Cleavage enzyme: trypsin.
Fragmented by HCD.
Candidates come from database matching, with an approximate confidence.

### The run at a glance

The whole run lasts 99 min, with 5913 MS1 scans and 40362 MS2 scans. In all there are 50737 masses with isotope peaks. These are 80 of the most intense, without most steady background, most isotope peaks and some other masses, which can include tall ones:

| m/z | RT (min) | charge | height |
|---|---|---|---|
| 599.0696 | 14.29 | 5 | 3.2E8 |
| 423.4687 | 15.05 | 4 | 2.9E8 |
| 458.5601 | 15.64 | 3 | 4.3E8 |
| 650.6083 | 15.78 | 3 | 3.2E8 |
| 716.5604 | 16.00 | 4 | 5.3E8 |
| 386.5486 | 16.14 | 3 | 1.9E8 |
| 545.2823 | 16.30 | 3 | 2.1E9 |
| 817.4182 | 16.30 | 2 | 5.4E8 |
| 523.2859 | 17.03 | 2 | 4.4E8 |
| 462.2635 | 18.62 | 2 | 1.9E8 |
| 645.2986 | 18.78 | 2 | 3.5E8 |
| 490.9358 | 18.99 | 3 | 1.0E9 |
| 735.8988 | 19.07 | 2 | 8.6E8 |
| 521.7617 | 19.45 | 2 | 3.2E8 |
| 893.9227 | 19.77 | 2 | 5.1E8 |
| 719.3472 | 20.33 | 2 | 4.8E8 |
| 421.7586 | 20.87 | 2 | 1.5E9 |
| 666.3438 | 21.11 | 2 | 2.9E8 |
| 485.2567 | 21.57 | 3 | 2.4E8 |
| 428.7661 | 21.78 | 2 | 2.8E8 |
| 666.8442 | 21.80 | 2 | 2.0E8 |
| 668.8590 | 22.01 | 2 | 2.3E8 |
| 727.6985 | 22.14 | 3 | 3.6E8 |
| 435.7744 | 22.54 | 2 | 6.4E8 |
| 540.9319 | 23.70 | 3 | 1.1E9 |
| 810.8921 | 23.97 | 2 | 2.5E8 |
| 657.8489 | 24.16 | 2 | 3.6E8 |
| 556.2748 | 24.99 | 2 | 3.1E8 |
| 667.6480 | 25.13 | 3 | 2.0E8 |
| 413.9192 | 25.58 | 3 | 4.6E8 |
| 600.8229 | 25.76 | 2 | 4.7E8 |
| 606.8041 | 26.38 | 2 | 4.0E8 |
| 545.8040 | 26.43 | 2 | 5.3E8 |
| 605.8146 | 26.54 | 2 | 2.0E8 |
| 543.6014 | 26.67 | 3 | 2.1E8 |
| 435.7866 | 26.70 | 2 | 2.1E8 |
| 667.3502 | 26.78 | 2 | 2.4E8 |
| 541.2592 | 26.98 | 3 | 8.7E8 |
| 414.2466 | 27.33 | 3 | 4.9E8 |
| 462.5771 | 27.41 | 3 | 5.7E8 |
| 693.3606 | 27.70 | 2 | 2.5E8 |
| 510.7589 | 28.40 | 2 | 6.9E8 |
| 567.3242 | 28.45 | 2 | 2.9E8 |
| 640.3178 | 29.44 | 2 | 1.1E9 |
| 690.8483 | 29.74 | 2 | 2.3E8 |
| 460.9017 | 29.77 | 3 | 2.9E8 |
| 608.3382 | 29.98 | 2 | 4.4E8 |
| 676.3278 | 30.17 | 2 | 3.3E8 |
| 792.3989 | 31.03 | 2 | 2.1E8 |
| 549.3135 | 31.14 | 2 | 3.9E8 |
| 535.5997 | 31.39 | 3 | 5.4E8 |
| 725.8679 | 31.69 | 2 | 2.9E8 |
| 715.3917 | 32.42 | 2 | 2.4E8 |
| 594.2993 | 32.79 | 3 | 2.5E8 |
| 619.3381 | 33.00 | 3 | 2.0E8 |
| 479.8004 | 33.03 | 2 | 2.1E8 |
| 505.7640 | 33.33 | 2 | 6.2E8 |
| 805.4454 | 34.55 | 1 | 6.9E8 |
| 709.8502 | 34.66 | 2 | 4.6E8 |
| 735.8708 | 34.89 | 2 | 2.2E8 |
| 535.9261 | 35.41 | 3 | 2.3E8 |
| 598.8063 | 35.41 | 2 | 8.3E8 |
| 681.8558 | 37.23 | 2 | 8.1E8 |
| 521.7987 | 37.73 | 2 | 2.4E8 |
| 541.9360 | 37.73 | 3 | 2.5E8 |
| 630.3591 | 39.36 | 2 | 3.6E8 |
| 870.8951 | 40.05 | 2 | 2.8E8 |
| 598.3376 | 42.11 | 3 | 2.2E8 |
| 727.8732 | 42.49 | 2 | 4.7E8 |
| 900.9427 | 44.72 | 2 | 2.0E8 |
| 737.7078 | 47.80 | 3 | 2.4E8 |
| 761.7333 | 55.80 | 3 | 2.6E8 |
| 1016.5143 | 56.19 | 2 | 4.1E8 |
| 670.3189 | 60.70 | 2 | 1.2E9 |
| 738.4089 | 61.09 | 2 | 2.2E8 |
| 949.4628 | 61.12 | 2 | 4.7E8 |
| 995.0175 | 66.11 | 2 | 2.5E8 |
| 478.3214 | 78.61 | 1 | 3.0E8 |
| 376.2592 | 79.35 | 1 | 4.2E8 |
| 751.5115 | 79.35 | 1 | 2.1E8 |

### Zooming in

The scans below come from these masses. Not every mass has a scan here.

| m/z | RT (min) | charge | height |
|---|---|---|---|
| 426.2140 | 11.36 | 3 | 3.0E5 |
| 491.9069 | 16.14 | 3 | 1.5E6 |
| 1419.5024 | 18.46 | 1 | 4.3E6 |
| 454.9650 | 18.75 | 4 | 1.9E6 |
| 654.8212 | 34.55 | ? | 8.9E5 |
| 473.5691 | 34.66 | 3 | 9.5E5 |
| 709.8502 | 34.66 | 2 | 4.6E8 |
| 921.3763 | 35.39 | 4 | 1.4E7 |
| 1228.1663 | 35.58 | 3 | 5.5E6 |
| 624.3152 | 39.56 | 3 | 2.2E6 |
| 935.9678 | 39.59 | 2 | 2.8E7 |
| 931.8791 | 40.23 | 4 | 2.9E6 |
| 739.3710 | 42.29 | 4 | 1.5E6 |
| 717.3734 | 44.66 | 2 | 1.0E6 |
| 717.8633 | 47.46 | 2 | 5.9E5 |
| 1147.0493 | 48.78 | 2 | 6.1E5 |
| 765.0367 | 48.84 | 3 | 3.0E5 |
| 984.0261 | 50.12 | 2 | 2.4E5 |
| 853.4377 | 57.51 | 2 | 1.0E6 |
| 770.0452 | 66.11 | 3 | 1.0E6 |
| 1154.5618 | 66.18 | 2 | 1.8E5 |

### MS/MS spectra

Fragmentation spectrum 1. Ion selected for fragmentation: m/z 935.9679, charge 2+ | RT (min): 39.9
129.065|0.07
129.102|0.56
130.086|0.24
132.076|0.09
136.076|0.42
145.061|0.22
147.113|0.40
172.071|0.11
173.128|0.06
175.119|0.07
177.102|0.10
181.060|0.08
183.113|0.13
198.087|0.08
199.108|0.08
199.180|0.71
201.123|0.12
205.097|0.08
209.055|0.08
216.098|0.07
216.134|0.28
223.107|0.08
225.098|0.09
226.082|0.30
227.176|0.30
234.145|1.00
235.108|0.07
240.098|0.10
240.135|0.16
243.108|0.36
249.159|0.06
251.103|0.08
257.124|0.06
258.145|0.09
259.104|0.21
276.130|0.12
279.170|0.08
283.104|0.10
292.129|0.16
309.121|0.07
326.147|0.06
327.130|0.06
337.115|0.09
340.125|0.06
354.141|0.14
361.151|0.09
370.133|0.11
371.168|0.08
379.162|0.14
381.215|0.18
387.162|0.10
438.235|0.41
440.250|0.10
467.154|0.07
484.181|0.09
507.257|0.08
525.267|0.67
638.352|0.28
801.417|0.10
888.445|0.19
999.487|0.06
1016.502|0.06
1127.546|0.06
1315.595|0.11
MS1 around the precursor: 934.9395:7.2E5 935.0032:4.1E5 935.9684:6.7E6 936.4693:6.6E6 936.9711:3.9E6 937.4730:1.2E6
Fragment assignments: [(147.113, "y1 +K"), (234.145, "y2 +S"), (381.215, "y3 +F"), (438.235, "y4 +G"), (525.267, "y5 +S"), (638.352, "y6 +L"), (801.417, "y7 +Y"), (888.445, "y8 +S"), (1016.502, "y9 +Q"), (227.176, "b2 +LL"), (129.102, "y1-H2O"), (130.086, "y1-NH3"), (216.134, "y2-H2O"), (507.257, "y5-H2O"), (999.487, "y9-NH3"), (1127.546, "y10-NH3"), (199.180, "a2"), (145.061, "internal SG"), (172.071, "internal GN"), (173.128, "internal LS-CO"), (177.102, "internal GF-CO"), (183.113, "internal LS-H2O"), (198.087, "internal QS-H2O"), (201.123, "internal LS"), (205.097, "internal GF"), (216.098, "internal QS"), (223.107, "internal SY-CO"), (235.108, "internal FS"), (240.135, "internal LSG-H2O"), (243.108, "internal NQ"), (251.103, "internal SY"), (257.124, "internal QQ"), (258.145, "internal LSG"), (259.104, "internal SGN"), (292.129, "internal SGF"), (361.151, "internal QSY-H2O"), (371.168, "internal QNQ"), (379.162, "internal QSY"), (387.162, "internal SGNQ"), (136.076, "Y immonium")]
Peptide call: LLSGNQNQQSYLSGFSK - confident

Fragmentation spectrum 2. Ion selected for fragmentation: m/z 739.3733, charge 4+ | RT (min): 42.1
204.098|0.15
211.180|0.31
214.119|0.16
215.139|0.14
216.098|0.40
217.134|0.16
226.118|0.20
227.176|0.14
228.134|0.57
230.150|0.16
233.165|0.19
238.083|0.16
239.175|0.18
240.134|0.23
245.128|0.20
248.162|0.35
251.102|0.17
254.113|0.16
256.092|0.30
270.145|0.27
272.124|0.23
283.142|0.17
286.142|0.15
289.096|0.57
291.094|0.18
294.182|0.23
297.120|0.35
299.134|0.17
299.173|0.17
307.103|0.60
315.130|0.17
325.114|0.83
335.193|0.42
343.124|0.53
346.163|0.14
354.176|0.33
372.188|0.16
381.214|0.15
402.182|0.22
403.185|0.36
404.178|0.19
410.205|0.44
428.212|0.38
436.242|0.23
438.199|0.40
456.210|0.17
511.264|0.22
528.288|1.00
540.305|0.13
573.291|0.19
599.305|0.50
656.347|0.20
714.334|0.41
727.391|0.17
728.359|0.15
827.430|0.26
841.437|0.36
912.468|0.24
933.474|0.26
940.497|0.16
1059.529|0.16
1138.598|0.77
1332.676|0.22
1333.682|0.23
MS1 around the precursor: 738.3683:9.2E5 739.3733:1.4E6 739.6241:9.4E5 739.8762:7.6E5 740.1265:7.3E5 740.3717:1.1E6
Fragment assignments: [(248.162, "y2 +TK"), (335.193, "y3 +S"), (436.242, "y4 +T"), (599.305, "y5 +Y"), (714.334, "y6 +D"), (827.430, "y7 +I"), (940.497, "y8 +L"), (1138.598, "y10 +PT"), (1332.676, "y12 +GH"), (933.474, "y16++"), (230.150, "y2-H2O"), (256.092, "b3-H2O"), (343.124, "b4-H2O"), (456.210, "b5-H2O"), (372.188, "internal SVNA"), (404.178, "internal NTTS"), (540.305, "internal PTLID"), (1333.682, "y12 isotope")]
Peptide call: EGSSIINTTSVNAYK[Carbamidomethyl]GHPTLIDYTSTK - unlikely; or EGSSIINTTSVNAYKGH[Carbamidomethyl]PTLIDYTSTK - unlikely
Too few site-determining ions to place the modification firmly.

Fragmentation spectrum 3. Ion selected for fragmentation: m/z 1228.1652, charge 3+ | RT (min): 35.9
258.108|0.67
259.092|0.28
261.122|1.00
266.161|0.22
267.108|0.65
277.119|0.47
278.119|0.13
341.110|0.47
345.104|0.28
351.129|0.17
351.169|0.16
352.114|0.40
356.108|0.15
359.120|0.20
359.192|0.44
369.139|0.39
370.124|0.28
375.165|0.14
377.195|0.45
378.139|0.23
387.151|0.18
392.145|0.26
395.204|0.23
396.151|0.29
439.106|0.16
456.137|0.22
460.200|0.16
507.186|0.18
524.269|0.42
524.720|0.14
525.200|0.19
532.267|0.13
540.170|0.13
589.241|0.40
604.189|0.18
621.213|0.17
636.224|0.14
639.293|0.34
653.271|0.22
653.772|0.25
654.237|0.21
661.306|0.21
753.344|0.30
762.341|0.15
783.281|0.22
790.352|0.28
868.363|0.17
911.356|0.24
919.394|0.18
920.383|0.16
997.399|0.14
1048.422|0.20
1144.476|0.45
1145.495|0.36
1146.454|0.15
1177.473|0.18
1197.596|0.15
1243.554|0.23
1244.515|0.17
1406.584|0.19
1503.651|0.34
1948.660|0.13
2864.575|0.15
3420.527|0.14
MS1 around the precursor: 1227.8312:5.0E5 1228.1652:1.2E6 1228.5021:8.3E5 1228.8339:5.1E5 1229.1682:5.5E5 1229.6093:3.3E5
Fragment assignments: [(524.269, "y4"), (639.293, "y5 +D"), (753.344, "y6 +N"), (868.363, "y7 +D"), (997.399, "y8 +E"), (1144.476, "y9 +F"), (1243.554, "y10 +V"), (1406.584, "y11 +Y"), (1503.651, "y12 +P"), (266.161, "b2 +HK"), (395.204, "b3 +E"), (532.267, "b4 +H"), (661.306, "b5 +E"), (790.352, "b6 +E"), (919.394, "b7 +E"), (460.200, "b7++"), (1048.422, "b8 +E"), (524.720, "b8++"), (1177.473, "b9 +E"), (589.241, "b9++"), (653.271, "b10++ +Q"), (911.356, "b14++"), (359.192, "y3-H2O"), (1244.515, "y20-H2O++"), (377.195, "b3-H2O"), (341.110, "internal DEN-H2O"), (345.104, "internal DND"), (359.120, "internal DEN"), (369.139, "internal EEQ-H2O"), (375.165, "internal NPY"), (378.139, "internal EHE-H2O"), (387.151, "internal EEQ"), (392.145, "internal FED"), (396.151, "internal EHE"), (653.772, "b10++ isotope")]
Peptide call: HKEHEEEEEQEQ[Deamidated]EEDENPYVFEDNDFETK - possible; or HKEHEEEEEQEQEEDEN[Deamidated]PYVFEDNDFETK - unlikely; or HKEHEEEEEQEQEEDENPYVFEDNDFETK at M+1 - unlikely; or HKEHEEEEEQ[Deamidated]EQEEDENPYVFEDNDFETK - unlikely
The 1 Da shift has two readings: isotope or deamidation.

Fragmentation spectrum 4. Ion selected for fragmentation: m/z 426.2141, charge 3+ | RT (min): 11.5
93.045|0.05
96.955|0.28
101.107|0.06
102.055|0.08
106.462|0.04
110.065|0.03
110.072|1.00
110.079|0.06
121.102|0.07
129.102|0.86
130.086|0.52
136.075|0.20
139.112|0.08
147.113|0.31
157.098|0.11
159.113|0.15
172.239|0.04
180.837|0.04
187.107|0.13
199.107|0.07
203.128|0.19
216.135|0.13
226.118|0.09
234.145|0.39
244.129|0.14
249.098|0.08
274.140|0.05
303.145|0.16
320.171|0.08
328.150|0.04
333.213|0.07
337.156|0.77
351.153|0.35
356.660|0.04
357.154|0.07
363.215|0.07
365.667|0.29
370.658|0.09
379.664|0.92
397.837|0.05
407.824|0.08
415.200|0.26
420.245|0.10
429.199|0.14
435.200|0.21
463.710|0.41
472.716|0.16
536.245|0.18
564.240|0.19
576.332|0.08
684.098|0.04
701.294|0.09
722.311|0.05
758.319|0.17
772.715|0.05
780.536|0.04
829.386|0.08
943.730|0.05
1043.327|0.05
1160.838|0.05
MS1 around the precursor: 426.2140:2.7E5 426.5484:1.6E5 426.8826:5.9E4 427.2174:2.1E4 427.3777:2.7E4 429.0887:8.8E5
Fragment assignments: [(147.113, "y1 +K"), (234.145, "y2 +S"), (333.213, "y3 +V"), (420.245, "y4 +S"), (576.332, "y6 +GV"), (320.171, "b2 +YR"), (435.200, "b3 +D"), (564.240, "b4 +E"), (701.294, "b5 +H"), (351.153, "b5++"), (758.319, "b6 +G"), (379.664, "b6++"), (429.199, "b7++ +V"), (472.716, "b8++ +S"), (129.102, "y1-H2O"), (130.086, "y1-NH3"), (216.135, "y2-H2O"), (303.145, "b2-NH3"), (370.658, "b6-H2O++"), (463.710, "b8-H2O++"), (536.245, "a4"), (157.098, "internal GV"), (159.113, "internal VS-CO"), (187.107, "internal VS"), (226.118, "internal GVS-H2O"), (244.129, "internal GVS"), (274.140, "internal SVS"), (101.107, "K immonium"), (102.055, "E immonium"), (110.072, "H immonium"), (136.075, "Y immonium")]
Peptide call: YRDEHGVSVSK - confident

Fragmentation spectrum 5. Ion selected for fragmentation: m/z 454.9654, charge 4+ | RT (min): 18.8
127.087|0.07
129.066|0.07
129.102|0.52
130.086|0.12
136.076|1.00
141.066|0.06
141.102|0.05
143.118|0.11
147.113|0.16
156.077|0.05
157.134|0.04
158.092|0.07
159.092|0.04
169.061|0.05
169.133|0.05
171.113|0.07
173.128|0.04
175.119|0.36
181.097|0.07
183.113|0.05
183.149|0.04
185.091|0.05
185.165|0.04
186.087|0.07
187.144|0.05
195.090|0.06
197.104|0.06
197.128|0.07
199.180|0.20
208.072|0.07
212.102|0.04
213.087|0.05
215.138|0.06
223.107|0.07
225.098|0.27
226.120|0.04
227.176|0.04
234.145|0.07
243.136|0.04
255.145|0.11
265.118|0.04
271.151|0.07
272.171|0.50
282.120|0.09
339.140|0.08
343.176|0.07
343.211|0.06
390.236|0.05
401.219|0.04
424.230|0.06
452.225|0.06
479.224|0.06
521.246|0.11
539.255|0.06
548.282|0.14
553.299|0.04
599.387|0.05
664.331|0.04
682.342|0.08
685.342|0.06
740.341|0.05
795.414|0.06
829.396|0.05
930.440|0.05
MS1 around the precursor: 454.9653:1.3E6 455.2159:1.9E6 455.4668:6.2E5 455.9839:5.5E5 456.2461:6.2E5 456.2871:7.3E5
Fragment assignments: [(175.119, "y1 +R"), (272.171, "y2 +P"), (401.219, "y3 +E"), (548.282, "y4 +F"), (685.342, "y5 +H"), (343.176, "y5++"), (829.396, "y7 +GS"), (930.440, "y8 +T"), (225.098, "b2 +SH"), (282.120, "b3 +G"), (339.140, "b4 +G"), (452.225, "b5 +L"), (539.255, "b6 +S"), (158.092, "y1-NH3"), (255.145, "y2-NH3"), (521.246, "b6-H2O"), (197.104, "a2"), (424.230, "a5"), (143.118, "internal GL-CO"), (171.113, "internal GL"), (186.087, "internal GQ"), (136.076, "Y immonium")]
Peptide call: SHGGLSYGQTGSHFEPR - confident

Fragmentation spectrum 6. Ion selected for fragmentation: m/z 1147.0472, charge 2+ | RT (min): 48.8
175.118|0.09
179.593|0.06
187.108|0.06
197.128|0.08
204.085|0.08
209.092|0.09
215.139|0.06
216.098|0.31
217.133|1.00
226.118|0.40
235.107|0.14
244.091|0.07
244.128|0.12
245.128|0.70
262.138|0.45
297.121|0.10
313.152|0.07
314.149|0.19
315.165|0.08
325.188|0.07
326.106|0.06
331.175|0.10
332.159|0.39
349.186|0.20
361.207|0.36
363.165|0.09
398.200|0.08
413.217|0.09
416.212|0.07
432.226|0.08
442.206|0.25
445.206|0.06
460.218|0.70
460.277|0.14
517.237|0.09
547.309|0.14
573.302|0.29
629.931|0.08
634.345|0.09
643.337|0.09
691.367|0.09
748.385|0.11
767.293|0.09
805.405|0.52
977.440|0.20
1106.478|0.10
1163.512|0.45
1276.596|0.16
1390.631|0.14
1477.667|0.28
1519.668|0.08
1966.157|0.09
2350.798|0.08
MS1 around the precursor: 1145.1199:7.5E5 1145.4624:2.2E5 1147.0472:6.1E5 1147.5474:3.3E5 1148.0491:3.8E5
Fragment assignments: [(262.138, "y2 +DK"), (361.207, "y3 +V"), (460.277, "y4 +V"), (547.309, "y5 +S"), (634.345, "y6 +S"), (691.367, "y7 +G"), (748.385, "y8 +G"), (805.405, "y9 +G"), (977.440, "y11 +GD"), (1106.478, "y12 +E"), (1163.512, "y13 +G"), (1276.596, "y14 +L"), (1390.631, "y15 +N"), (1477.667, "y16 +S"), (244.128, "b3 +GSV"), (226.118, "b3-H2O"), (244.091, "internal GEG"), (314.149, "internal PFS-H2O"), (315.165, "internal ISN"), (332.159, "internal PFS"), (363.165, "internal FSQ"), (416.212, "internal SQIS"), (460.218, "internal PFSQ"), (573.302, "internal PFSQI")]
Peptide call: GSVPFSQISNLGEGDGGGSSVVDK - confident

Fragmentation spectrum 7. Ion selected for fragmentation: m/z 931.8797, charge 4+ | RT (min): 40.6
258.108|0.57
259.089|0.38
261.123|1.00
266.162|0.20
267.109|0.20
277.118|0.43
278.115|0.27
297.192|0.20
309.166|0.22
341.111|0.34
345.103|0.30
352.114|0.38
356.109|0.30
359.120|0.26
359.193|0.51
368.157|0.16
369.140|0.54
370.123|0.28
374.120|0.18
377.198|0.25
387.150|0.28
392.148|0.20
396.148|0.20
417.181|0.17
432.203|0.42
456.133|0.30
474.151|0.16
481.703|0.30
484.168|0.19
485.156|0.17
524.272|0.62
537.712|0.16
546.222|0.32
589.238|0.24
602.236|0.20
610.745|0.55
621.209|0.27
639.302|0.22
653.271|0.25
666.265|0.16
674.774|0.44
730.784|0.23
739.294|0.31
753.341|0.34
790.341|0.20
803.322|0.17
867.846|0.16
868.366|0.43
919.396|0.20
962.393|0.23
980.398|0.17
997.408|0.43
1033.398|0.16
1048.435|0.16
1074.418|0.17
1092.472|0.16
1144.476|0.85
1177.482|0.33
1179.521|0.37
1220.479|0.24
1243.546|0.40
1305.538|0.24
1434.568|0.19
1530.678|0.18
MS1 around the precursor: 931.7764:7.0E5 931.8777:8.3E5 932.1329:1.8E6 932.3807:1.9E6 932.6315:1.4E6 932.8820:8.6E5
Fragment assignments: [(377.198, "y3 +ETK"), (524.272, "y4 +F"), (639.302, "y5 +D"), (753.341, "y6 +N"), (868.366, "y7 +D"), (997.408, "y8 +E"), (1144.476, "y9 +F"), (1243.546, "y10 +V"), (309.166, "b2 +HK[Carbamyl]"), (417.181, "b6++"), (962.393, "b7 +E"), (481.703, "b7++"), (546.222, "b8++ +E"), (1220.479, "b9 +E"), (610.745, "b9++"), (674.774, "b10++ +Q"), (739.294, "b11++ +E"), (803.322, "b12++ +Q"), (867.846, "b13++ +E"), (359.193, "y3-H2O"), (1074.418, "b8-NH3"), (537.712, "b8-NH3++"), (602.236, "b9-NH3++"), (666.265, "b10-NH3++"), (730.784, "b11-NH3++"), (258.108, "internal EQ"), (261.123, "internal PY"), (267.109, "internal EH"), (277.118, "internal FE"), (341.111, "internal DEN-H2O"), (345.103, "internal DND"), (356.109, "internal EED-H2O"), (359.120, "internal DEN"), (369.140, "internal EEQ-H2O"), (374.120, "internal EED"), (387.150, "internal EEQ"), (396.148, "internal EHE")]
Peptide call: HK[Carbamyl]EHEEEEEQEQEEDENPYVFEDNDFETK - likely; or [Carbamyl]-HKEHEEEEEQEQEEDENPYVFEDNDFETK - unlikely
Too few site-determining ions to place the modification firmly.

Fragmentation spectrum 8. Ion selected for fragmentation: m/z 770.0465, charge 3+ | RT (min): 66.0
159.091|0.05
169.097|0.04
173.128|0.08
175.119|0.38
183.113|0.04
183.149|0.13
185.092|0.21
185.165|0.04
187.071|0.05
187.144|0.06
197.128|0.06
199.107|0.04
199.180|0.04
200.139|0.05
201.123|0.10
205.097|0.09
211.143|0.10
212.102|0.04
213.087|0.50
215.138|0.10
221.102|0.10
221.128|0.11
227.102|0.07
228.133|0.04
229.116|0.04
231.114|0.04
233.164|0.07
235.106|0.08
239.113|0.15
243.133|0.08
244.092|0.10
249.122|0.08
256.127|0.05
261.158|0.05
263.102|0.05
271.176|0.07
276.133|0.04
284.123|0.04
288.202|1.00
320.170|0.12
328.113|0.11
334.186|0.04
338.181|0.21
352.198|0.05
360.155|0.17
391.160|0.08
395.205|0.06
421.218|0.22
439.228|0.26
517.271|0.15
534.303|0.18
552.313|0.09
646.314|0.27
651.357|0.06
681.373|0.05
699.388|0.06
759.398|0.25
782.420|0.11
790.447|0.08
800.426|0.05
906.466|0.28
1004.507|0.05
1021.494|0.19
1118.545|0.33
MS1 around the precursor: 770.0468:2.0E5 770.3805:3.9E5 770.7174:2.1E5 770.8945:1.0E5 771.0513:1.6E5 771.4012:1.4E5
Fragment assignments: [(175.119, "y1 +R"), (288.202, "y2 +I"), (517.271, "y4 +ND"), (646.314, "y5 +E"), (759.398, "y6 +L"), (906.466, "y7 +F"), (1021.494, "y8 +D"), (1118.545, "y9 +P"), (201.123, "b2 +SI"), (338.181, "b3 +H"), (439.228, "b4 +T"), (552.313, "b5 +I"), (699.388, "b6 +F"), (800.426, "b7 +T"), (271.176, "y2-NH3"), (183.113, "b2-H2O"), (320.170, "b3-H2O"), (421.218, "b4-H2O"), (534.303, "b5-H2O"), (681.373, "b6-H2O"), (782.420, "b7-H2O"), (173.128, "a2"), (185.092, "internal DP-CO"), (187.071, "internal AD"), (187.144, "internal TI-CO"), (197.128, "internal TI-H2O"), (205.097, "internal FG"), (213.087, "internal DP"), (215.138, "internal TI"), (221.102, "internal HT-H2O"), (221.128, "internal FT-CO"), (229.116, "internal DI"), (231.114, "internal FT-H2O"), (233.164, "internal IF-CO"), (235.106, "internal DF-CO"), (239.113, "internal HT"), (243.133, "internal LE"), (244.092, "internal EN"), (249.122, "internal FT"), (261.158, "internal IF"), (263.102, "internal DF"), (276.133, "internal FGA"), (284.123, "internal ADP"), (328.113, "internal DPD"), (334.186, "internal IHT-H2O"), (352.198, "internal IHT"), (360.155, "internal PDF"), (391.160, "internal FGAD")]
Peptide call: SIHTIFTFGADPDFLENDIR - confident

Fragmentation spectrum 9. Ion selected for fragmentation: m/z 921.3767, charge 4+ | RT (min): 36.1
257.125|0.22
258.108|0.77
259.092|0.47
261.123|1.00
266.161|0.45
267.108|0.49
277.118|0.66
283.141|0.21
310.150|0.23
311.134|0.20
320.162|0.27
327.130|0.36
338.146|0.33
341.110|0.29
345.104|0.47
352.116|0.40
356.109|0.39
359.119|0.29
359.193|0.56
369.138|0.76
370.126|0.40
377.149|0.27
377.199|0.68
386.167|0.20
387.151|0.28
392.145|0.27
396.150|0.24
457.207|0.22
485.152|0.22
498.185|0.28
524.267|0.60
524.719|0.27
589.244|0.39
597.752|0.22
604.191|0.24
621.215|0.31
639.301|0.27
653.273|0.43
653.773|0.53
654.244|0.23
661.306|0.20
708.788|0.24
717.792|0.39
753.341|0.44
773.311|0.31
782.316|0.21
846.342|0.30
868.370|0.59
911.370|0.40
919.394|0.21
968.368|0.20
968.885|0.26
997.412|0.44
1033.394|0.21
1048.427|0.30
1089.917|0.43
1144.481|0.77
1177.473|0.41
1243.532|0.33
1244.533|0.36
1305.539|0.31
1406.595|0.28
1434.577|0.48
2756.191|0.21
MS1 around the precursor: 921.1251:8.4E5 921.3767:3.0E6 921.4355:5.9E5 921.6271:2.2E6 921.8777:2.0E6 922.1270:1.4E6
Fragment assignments: [(377.199, "y3 +ETK"), (524.267, "y4 +F"), (639.301, "y5 +D"), (753.341, "y6 +N"), (868.370, "y7 +D"), (997.412, "y8 +E"), (1144.481, "y9 +F"), (1243.532, "y10 +V"), (1406.595, "y11 +Y"), (266.161, "b2 +HK"), (661.306, "b5 +EHE"), (919.394, "b7 +EE"), (1048.427, "b8 +E"), (524.719, "b8++"), (1177.473, "b9 +E"), (589.244, "b9++"), (1305.539, "b10 +Q"), (653.273, "b10++"), (1434.577, "b11 +E"), (717.792, "b11++"), (846.342, "b13++ +QE"), (968.368, "b15++ +ED"), (1089.917, "b17++ +EN"), (359.193, "y3-H2O"), (773.311, "b6-NH3"), (708.788, "b11-H2O++"), (258.108, "internal EQ"), (259.092, "internal EE"), (261.123, "internal PY"), (267.108, "internal EH"), (277.118, "internal FE"), (341.110, "internal DEN-H2O"), (345.104, "internal DND"), (359.119, "internal DEN"), (369.138, "internal EEQ-H2O"), (386.167, "internal QEQ"), (387.151, "internal EEQ"), (392.145, "internal FED"), (396.150, "internal EHE"), (653.773, "b10++ isotope"), (1244.533, "y10 isotope")]
Peptide call: HKEHEEEEEQEQEEDENPYVFEDNDFETK at M+1 - probable

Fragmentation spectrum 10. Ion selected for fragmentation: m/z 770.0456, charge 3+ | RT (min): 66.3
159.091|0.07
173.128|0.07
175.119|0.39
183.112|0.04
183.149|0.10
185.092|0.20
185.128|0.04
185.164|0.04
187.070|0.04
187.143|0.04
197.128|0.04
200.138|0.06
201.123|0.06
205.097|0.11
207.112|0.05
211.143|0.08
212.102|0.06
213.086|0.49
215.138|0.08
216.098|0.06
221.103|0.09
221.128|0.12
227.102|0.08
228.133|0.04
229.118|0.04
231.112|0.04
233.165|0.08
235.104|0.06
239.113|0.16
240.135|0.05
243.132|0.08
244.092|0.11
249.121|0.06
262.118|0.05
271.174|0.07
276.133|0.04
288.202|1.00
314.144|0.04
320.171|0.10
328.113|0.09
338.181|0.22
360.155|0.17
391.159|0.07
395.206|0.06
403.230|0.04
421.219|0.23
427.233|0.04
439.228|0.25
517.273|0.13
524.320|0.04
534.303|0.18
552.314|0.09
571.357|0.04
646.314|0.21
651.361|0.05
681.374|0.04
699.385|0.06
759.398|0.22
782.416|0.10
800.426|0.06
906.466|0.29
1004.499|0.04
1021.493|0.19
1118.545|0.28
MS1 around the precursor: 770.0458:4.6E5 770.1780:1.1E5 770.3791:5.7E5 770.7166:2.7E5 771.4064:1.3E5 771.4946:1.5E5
The same precursor as scan 8 and at about the same time. Recurring here: scan 8's y1, y2, y4, y5, y6, y7, y8 and y9.
Fragment assignments: [(175.119, "y1 +R"), (288.202, "y2 +I"), (403.230, "y3 +D"), (517.273, "y4 +N"), (646.314, "y5 +E"), (759.398, "y6 +L"), (906.466, "y7 +F"), (1021.493, "y8 +D"), (1118.545, "y9 +P"), (201.123, "b2 +SI"), (338.181, "b3 +H"), (439.228, "b4 +T"), (552.314, "b5 +I"), (699.385, "b6 +F"), (800.426, "b7 +T"), (271.174, "y2-NH3"), (183.112, "b2-H2O"), (320.171, "b3-H2O"), (421.219, "b4-H2O"), (534.303, "b5-H2O"), (681.374, "b6-H2O"), (782.416, "b7-H2O"), (173.128, "a2"), (524.320, "a5"), (185.092, "internal DP-CO"), (187.070, "internal AD"), (187.143, "internal TI-CO"), (197.128, "internal TI-H2O"), (205.097, "internal FG"), (213.086, "internal DP"), (215.138, "internal TI"), (216.098, "internal EN-CO"), (221.103, "internal HT-H2O"), (221.128, "internal FT-CO"), (229.118, "internal DI"), (231.112, "internal FT-H2O"), (239.113, "internal HT"), (243.132, "internal LE"), (244.092, "internal EN"), (249.121, "internal FT"), (276.133, "internal FGA"), (328.113, "internal DPD"), (360.155, "internal PDF"), (391.159, "internal FGAD")]
Peptide call: SIHTIFTFGADPDFLENDIR - confident

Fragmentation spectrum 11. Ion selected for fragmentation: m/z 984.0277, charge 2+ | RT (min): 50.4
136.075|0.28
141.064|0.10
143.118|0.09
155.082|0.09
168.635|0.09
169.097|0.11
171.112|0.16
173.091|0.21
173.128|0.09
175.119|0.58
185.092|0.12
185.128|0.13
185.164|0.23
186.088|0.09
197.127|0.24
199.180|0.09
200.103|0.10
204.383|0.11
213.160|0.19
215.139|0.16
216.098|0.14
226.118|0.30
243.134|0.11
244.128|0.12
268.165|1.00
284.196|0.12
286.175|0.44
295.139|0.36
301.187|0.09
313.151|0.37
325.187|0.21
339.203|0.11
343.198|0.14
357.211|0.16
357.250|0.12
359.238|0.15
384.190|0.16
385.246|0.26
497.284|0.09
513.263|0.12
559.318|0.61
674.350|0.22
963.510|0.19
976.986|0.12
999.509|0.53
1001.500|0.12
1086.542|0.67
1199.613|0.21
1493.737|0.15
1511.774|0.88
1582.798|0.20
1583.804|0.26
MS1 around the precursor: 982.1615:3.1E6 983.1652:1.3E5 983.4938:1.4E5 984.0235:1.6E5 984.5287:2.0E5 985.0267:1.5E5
Fragment assignments: [(175.119, "y1 +R"), (359.238, "y3 +AL"), (559.318, "y5 +AE"), (674.350, "y6 +D"), (999.509, "y9 +PVE"), (1086.542, "y10 +S"), (1199.613, "y11 +I"), (1511.774, "y14 +PSQ"), (1582.798, "y15 +A"), (173.091, "b2 +AT"), (286.175, "b3 +I"), (385.246, "b4 +V"), (1493.737, "y14-H2O"), (155.082, "b2-H2O"), (268.165, "b3-H2O"), (357.250, "a4"), (143.118, "internal VA-CO"), (169.097, "internal AP"), (171.112, "internal VA"), (185.092, "internal PS"), (185.128, "internal AL"), (185.164, "internal IV-CO"), (197.127, "internal PV"), (213.160, "internal IV"), (215.139, "internal TI"), (216.098, "internal SQ"), (284.196, "internal IVA"), (295.139, "internal PSQ-H2O"), (313.151, "internal PSQ"), (384.190, "internal APSQ"), (513.263, "internal PSQIS"), (1583.804, "y15 isotope")]
Peptide call: ATIVAPSQISPVEDAEALR - confident

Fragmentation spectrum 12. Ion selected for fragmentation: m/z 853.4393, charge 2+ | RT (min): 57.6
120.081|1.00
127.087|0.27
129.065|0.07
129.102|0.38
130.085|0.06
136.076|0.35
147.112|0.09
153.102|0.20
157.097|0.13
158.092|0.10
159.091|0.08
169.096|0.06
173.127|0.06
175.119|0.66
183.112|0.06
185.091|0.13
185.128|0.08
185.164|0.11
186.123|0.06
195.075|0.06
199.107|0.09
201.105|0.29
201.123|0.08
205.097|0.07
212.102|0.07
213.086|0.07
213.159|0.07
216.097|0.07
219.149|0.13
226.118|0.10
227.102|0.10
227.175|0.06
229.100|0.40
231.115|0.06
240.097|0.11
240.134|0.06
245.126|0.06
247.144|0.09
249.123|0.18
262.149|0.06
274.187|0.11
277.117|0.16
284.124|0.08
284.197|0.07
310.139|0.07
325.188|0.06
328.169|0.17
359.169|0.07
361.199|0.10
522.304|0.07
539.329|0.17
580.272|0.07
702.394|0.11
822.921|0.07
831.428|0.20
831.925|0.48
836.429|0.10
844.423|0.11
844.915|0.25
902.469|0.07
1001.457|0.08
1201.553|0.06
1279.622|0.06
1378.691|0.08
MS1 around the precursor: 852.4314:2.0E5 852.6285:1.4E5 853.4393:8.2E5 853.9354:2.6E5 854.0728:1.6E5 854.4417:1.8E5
Fragment assignments: [(175.119, "y1 +R"), (539.329, "y5"), (702.394, "y6 +Y"), (831.428, "y7 +E"), (902.469, "y8 +A"), (1279.622, "y11 +ETF"), (1378.691, "y12 +V"), (229.100, "b2 +PM"), (328.169, "b3 +V"), (158.092, "y1-NH3"), (522.304, "y5-NH3"), (201.105, "a2"), (844.423, "p-H2O++"), (844.915, "p-NH3++"), (231.115, "internal MV"), (249.123, "internal TF"), (120.081, "F immonium"), (136.076, "Y immonium")]
Peptide call: PMVVETFAEYPPLGR - probable

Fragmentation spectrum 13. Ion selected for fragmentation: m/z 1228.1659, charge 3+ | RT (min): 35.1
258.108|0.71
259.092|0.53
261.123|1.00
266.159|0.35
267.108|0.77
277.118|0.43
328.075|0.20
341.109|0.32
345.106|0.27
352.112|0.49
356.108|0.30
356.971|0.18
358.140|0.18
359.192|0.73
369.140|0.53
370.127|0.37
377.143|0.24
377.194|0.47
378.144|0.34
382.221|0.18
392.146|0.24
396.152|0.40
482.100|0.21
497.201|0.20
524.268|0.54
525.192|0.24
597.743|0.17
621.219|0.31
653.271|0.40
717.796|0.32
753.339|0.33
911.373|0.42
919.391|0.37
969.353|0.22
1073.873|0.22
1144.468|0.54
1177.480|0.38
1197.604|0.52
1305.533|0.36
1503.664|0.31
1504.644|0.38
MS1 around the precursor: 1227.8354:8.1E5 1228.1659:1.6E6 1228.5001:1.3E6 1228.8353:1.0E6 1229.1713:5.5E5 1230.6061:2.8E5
Fragment assignments: [(524.268, "y4"), (753.339, "y6 +ND"), (1144.468, "y9 +FED"), (1503.664, "y12 +PYV"), (266.159, "b2 +HK"), (919.391, "b7"), (1177.480, "b9 +EE"), (1305.533, "b10 +Q"), (653.271, "b10++"), (717.796, "b11++ +E"), (359.192, "y3-H2O"), (377.194, "b3-H2O"), (345.106, "internal DND"), (377.143, "internal NDF"), (378.144, "internal EHE-H2O"), (392.146, "internal FED"), (396.152, "internal EHE"), (525.192, "internal EHEE")]
Peptide call: HKEHEEEEEQEQEEDENPYVFEDNDFETK at M+1 - possible; or HKEHEEEEEQEQEEDEN[Deamidated]PYVFEDNDFETK - unlikely; or HKEHEEEEEQEQ[Deamidated]EEDENPYVFEDNDFETK - unlikely
The 1 Da shift has two readings: isotope or deamidation.

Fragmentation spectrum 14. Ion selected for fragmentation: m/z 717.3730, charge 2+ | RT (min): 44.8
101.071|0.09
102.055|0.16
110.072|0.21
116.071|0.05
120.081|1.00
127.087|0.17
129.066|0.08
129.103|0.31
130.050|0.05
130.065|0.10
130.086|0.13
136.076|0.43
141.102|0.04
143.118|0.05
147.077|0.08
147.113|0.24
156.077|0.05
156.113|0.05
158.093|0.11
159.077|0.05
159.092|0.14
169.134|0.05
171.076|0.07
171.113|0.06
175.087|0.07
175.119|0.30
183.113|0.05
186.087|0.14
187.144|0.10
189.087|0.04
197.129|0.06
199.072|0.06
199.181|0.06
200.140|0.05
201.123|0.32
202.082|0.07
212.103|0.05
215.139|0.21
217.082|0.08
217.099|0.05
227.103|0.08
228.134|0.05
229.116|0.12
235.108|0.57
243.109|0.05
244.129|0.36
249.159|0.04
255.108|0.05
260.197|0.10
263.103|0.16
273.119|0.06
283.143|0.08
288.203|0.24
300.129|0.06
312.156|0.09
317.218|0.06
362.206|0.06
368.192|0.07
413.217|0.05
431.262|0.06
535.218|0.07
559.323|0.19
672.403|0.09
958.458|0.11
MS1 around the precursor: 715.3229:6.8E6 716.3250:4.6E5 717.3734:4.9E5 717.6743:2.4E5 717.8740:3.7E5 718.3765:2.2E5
Fragment assignments: [(147.113, "y1 +K"), (260.197, "y2 +L"), (317.218, "y3 +G"), (431.262, "y4 +N"), (559.323, "y6 +GA"), (672.403, "y7 +I"), (263.103, "b2 +DF"), (535.218, "b5 +SNA"), (129.103, "y1-H2O"), (130.086, "y1-NH3"), (235.108, "a2"), (243.109, "internal GAN"), (255.108, "internal SNA-H2O"), (273.119, "internal SNA"), (300.129, "internal NAN"), (413.217, "internal NANL"), (120.081, "F immonium")]
Peptide call: DFSNANLIGANGLK - confident

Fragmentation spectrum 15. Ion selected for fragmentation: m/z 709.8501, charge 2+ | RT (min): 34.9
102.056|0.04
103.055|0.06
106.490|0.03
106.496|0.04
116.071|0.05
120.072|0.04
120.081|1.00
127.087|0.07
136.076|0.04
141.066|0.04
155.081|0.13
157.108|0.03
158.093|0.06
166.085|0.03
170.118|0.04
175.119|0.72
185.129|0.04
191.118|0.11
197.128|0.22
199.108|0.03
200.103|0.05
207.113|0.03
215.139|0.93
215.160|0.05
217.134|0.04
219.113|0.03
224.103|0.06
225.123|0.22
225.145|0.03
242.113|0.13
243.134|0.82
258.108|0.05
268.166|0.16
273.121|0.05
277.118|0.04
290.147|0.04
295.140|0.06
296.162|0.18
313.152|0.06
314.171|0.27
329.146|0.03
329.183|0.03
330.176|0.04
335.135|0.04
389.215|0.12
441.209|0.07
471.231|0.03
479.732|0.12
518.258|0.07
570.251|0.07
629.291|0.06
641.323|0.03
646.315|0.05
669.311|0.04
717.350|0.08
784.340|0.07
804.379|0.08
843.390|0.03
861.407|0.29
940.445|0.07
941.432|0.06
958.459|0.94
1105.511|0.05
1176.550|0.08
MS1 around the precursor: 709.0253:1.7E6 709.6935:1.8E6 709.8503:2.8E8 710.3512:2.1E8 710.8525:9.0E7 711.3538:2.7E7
Fragment assignments: [(175.119, "y1 +R"), (290.147, "y2 +D"), (389.215, "y3 +V"), (518.258, "y4 +E"), (646.315, "y5 +Q"), (717.350, "y6 +A"), (804.379, "y7 +S"), (861.407, "y8 +G"), (958.459, "y9 +P"), (479.732, "y9++"), (243.134, "b2 +EL"), (314.171, "b3 +A"), (157.108, "y1-H2O"), (158.093, "y1-NH3"), (273.121, "y2-NH3"), (629.291, "y5-NH3"), (843.390, "y8-H2O"), (940.445, "y9-H2O"), (941.432, "y9-NH3"), (225.123, "b2-H2O"), (296.162, "b3-H2O"), (102.056, "a1"), (215.139, "a2"), (127.087, "internal PG-CO"), (155.081, "internal PG"), (185.129, "internal LA"), (191.118, "internal AF-CO"), (200.103, "internal AQ"), (219.113, "internal AF"), (224.103, "internal PGS-H2O"), (242.113, "internal PGS"), (258.108, "internal QE"), (313.152, "internal PGSA"), (329.146, "internal AQE"), (441.209, "internal PGSAQ"), (570.251, "internal PGSAQE"), (120.081, "F immonium")]
Peptide call: ELAFPGSAQEVDR - confident

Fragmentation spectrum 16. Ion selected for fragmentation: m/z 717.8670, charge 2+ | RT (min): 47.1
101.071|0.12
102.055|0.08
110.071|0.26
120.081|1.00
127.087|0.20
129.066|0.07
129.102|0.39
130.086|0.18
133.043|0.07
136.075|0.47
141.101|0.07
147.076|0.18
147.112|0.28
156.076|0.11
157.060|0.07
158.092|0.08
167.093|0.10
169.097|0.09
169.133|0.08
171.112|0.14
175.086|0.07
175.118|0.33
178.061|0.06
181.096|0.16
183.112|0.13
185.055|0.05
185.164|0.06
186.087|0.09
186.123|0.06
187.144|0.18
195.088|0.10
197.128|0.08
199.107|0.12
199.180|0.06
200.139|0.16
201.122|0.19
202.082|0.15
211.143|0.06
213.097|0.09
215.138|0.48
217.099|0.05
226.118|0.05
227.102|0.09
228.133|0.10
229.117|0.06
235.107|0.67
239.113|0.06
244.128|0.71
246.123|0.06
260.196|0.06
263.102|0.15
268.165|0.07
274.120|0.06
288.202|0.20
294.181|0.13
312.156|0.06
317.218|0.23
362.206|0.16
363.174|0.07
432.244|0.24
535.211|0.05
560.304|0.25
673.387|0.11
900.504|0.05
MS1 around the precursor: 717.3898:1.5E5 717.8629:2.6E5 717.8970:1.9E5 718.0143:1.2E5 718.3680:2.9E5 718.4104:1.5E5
Compared with scan 14, this peptide measures about 0.99 Da heavier. Shared peaks include that scan's b2, b5, y1, y2 and y3. Shifted by that mass: scan 14's y4 to 432.244, y6 to 560.304, y7 to 673.387.
Fragment assignments: [(147.112, "y1 +K"), (260.196, "y2 +L"), (317.218, "y3 +G"), (432.244, "y4 +N[Deamidated]"), (560.304, "y6 +GA"), (673.387, "y7 +I"), (900.504, "y9 +NL"), (263.102, "b2 +DF"), (535.211, "b5 +SNA"), (129.102, "y1-H2O"), (130.086, "y1-NH3"), (235.107, "a2"), (120.081, "F immonium")]
Peptide call: DFSNANLIGAN[Deamidated]GLK - confident

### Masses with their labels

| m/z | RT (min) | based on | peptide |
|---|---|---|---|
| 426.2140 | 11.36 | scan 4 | YRDEHGVSVSK |
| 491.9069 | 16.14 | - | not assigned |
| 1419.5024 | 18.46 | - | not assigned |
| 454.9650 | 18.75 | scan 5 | SHGGLSYGQTGSHFEPR |
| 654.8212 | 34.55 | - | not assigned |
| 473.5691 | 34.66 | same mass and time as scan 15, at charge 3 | ELAFPGSAQEVDR |
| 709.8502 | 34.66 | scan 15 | ELAFPGSAQEVDR |
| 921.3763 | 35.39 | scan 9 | HKEHEEEEEQEQEEDENPYVFEDNDFETK at M+1 |
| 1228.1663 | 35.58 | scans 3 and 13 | HKEHEEEEEQEQ[Deamidated]EEDENPYVFEDNDFETK (uncertain) |
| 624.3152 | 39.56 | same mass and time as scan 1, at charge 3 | LLSGNQNQQSYLSGFSK |
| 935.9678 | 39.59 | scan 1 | LLSGNQNQQSYLSGFSK |
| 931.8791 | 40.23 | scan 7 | HK[Carbamyl]EHEEEEEQEQEEDENPYVFEDNDFETK (site uncertain) |
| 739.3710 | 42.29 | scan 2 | EGSSIINTTSVNAYK[Carbamidomethyl]GHPTLIDYTSTK (only a guess) |
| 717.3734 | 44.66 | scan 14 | DFSNANLIGANGLK |
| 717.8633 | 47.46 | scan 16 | DFSNANLIGAN[Deamidated]GLK |
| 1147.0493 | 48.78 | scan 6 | GSVPFSQISNLGEGDGGGSSVVDK |
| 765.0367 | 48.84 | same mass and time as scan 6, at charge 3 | GSVPFSQISNLGEGDGGGSSVVDK |
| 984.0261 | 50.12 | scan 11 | ATIVAPSQISPVEDAEALR |
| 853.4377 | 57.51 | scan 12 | PMVVETFAEYPPLGR |
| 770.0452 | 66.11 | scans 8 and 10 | SIHTIFTFGADPDFLENDIR |
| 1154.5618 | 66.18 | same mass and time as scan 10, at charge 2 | SIHTIFTFGADPDFLENDIR |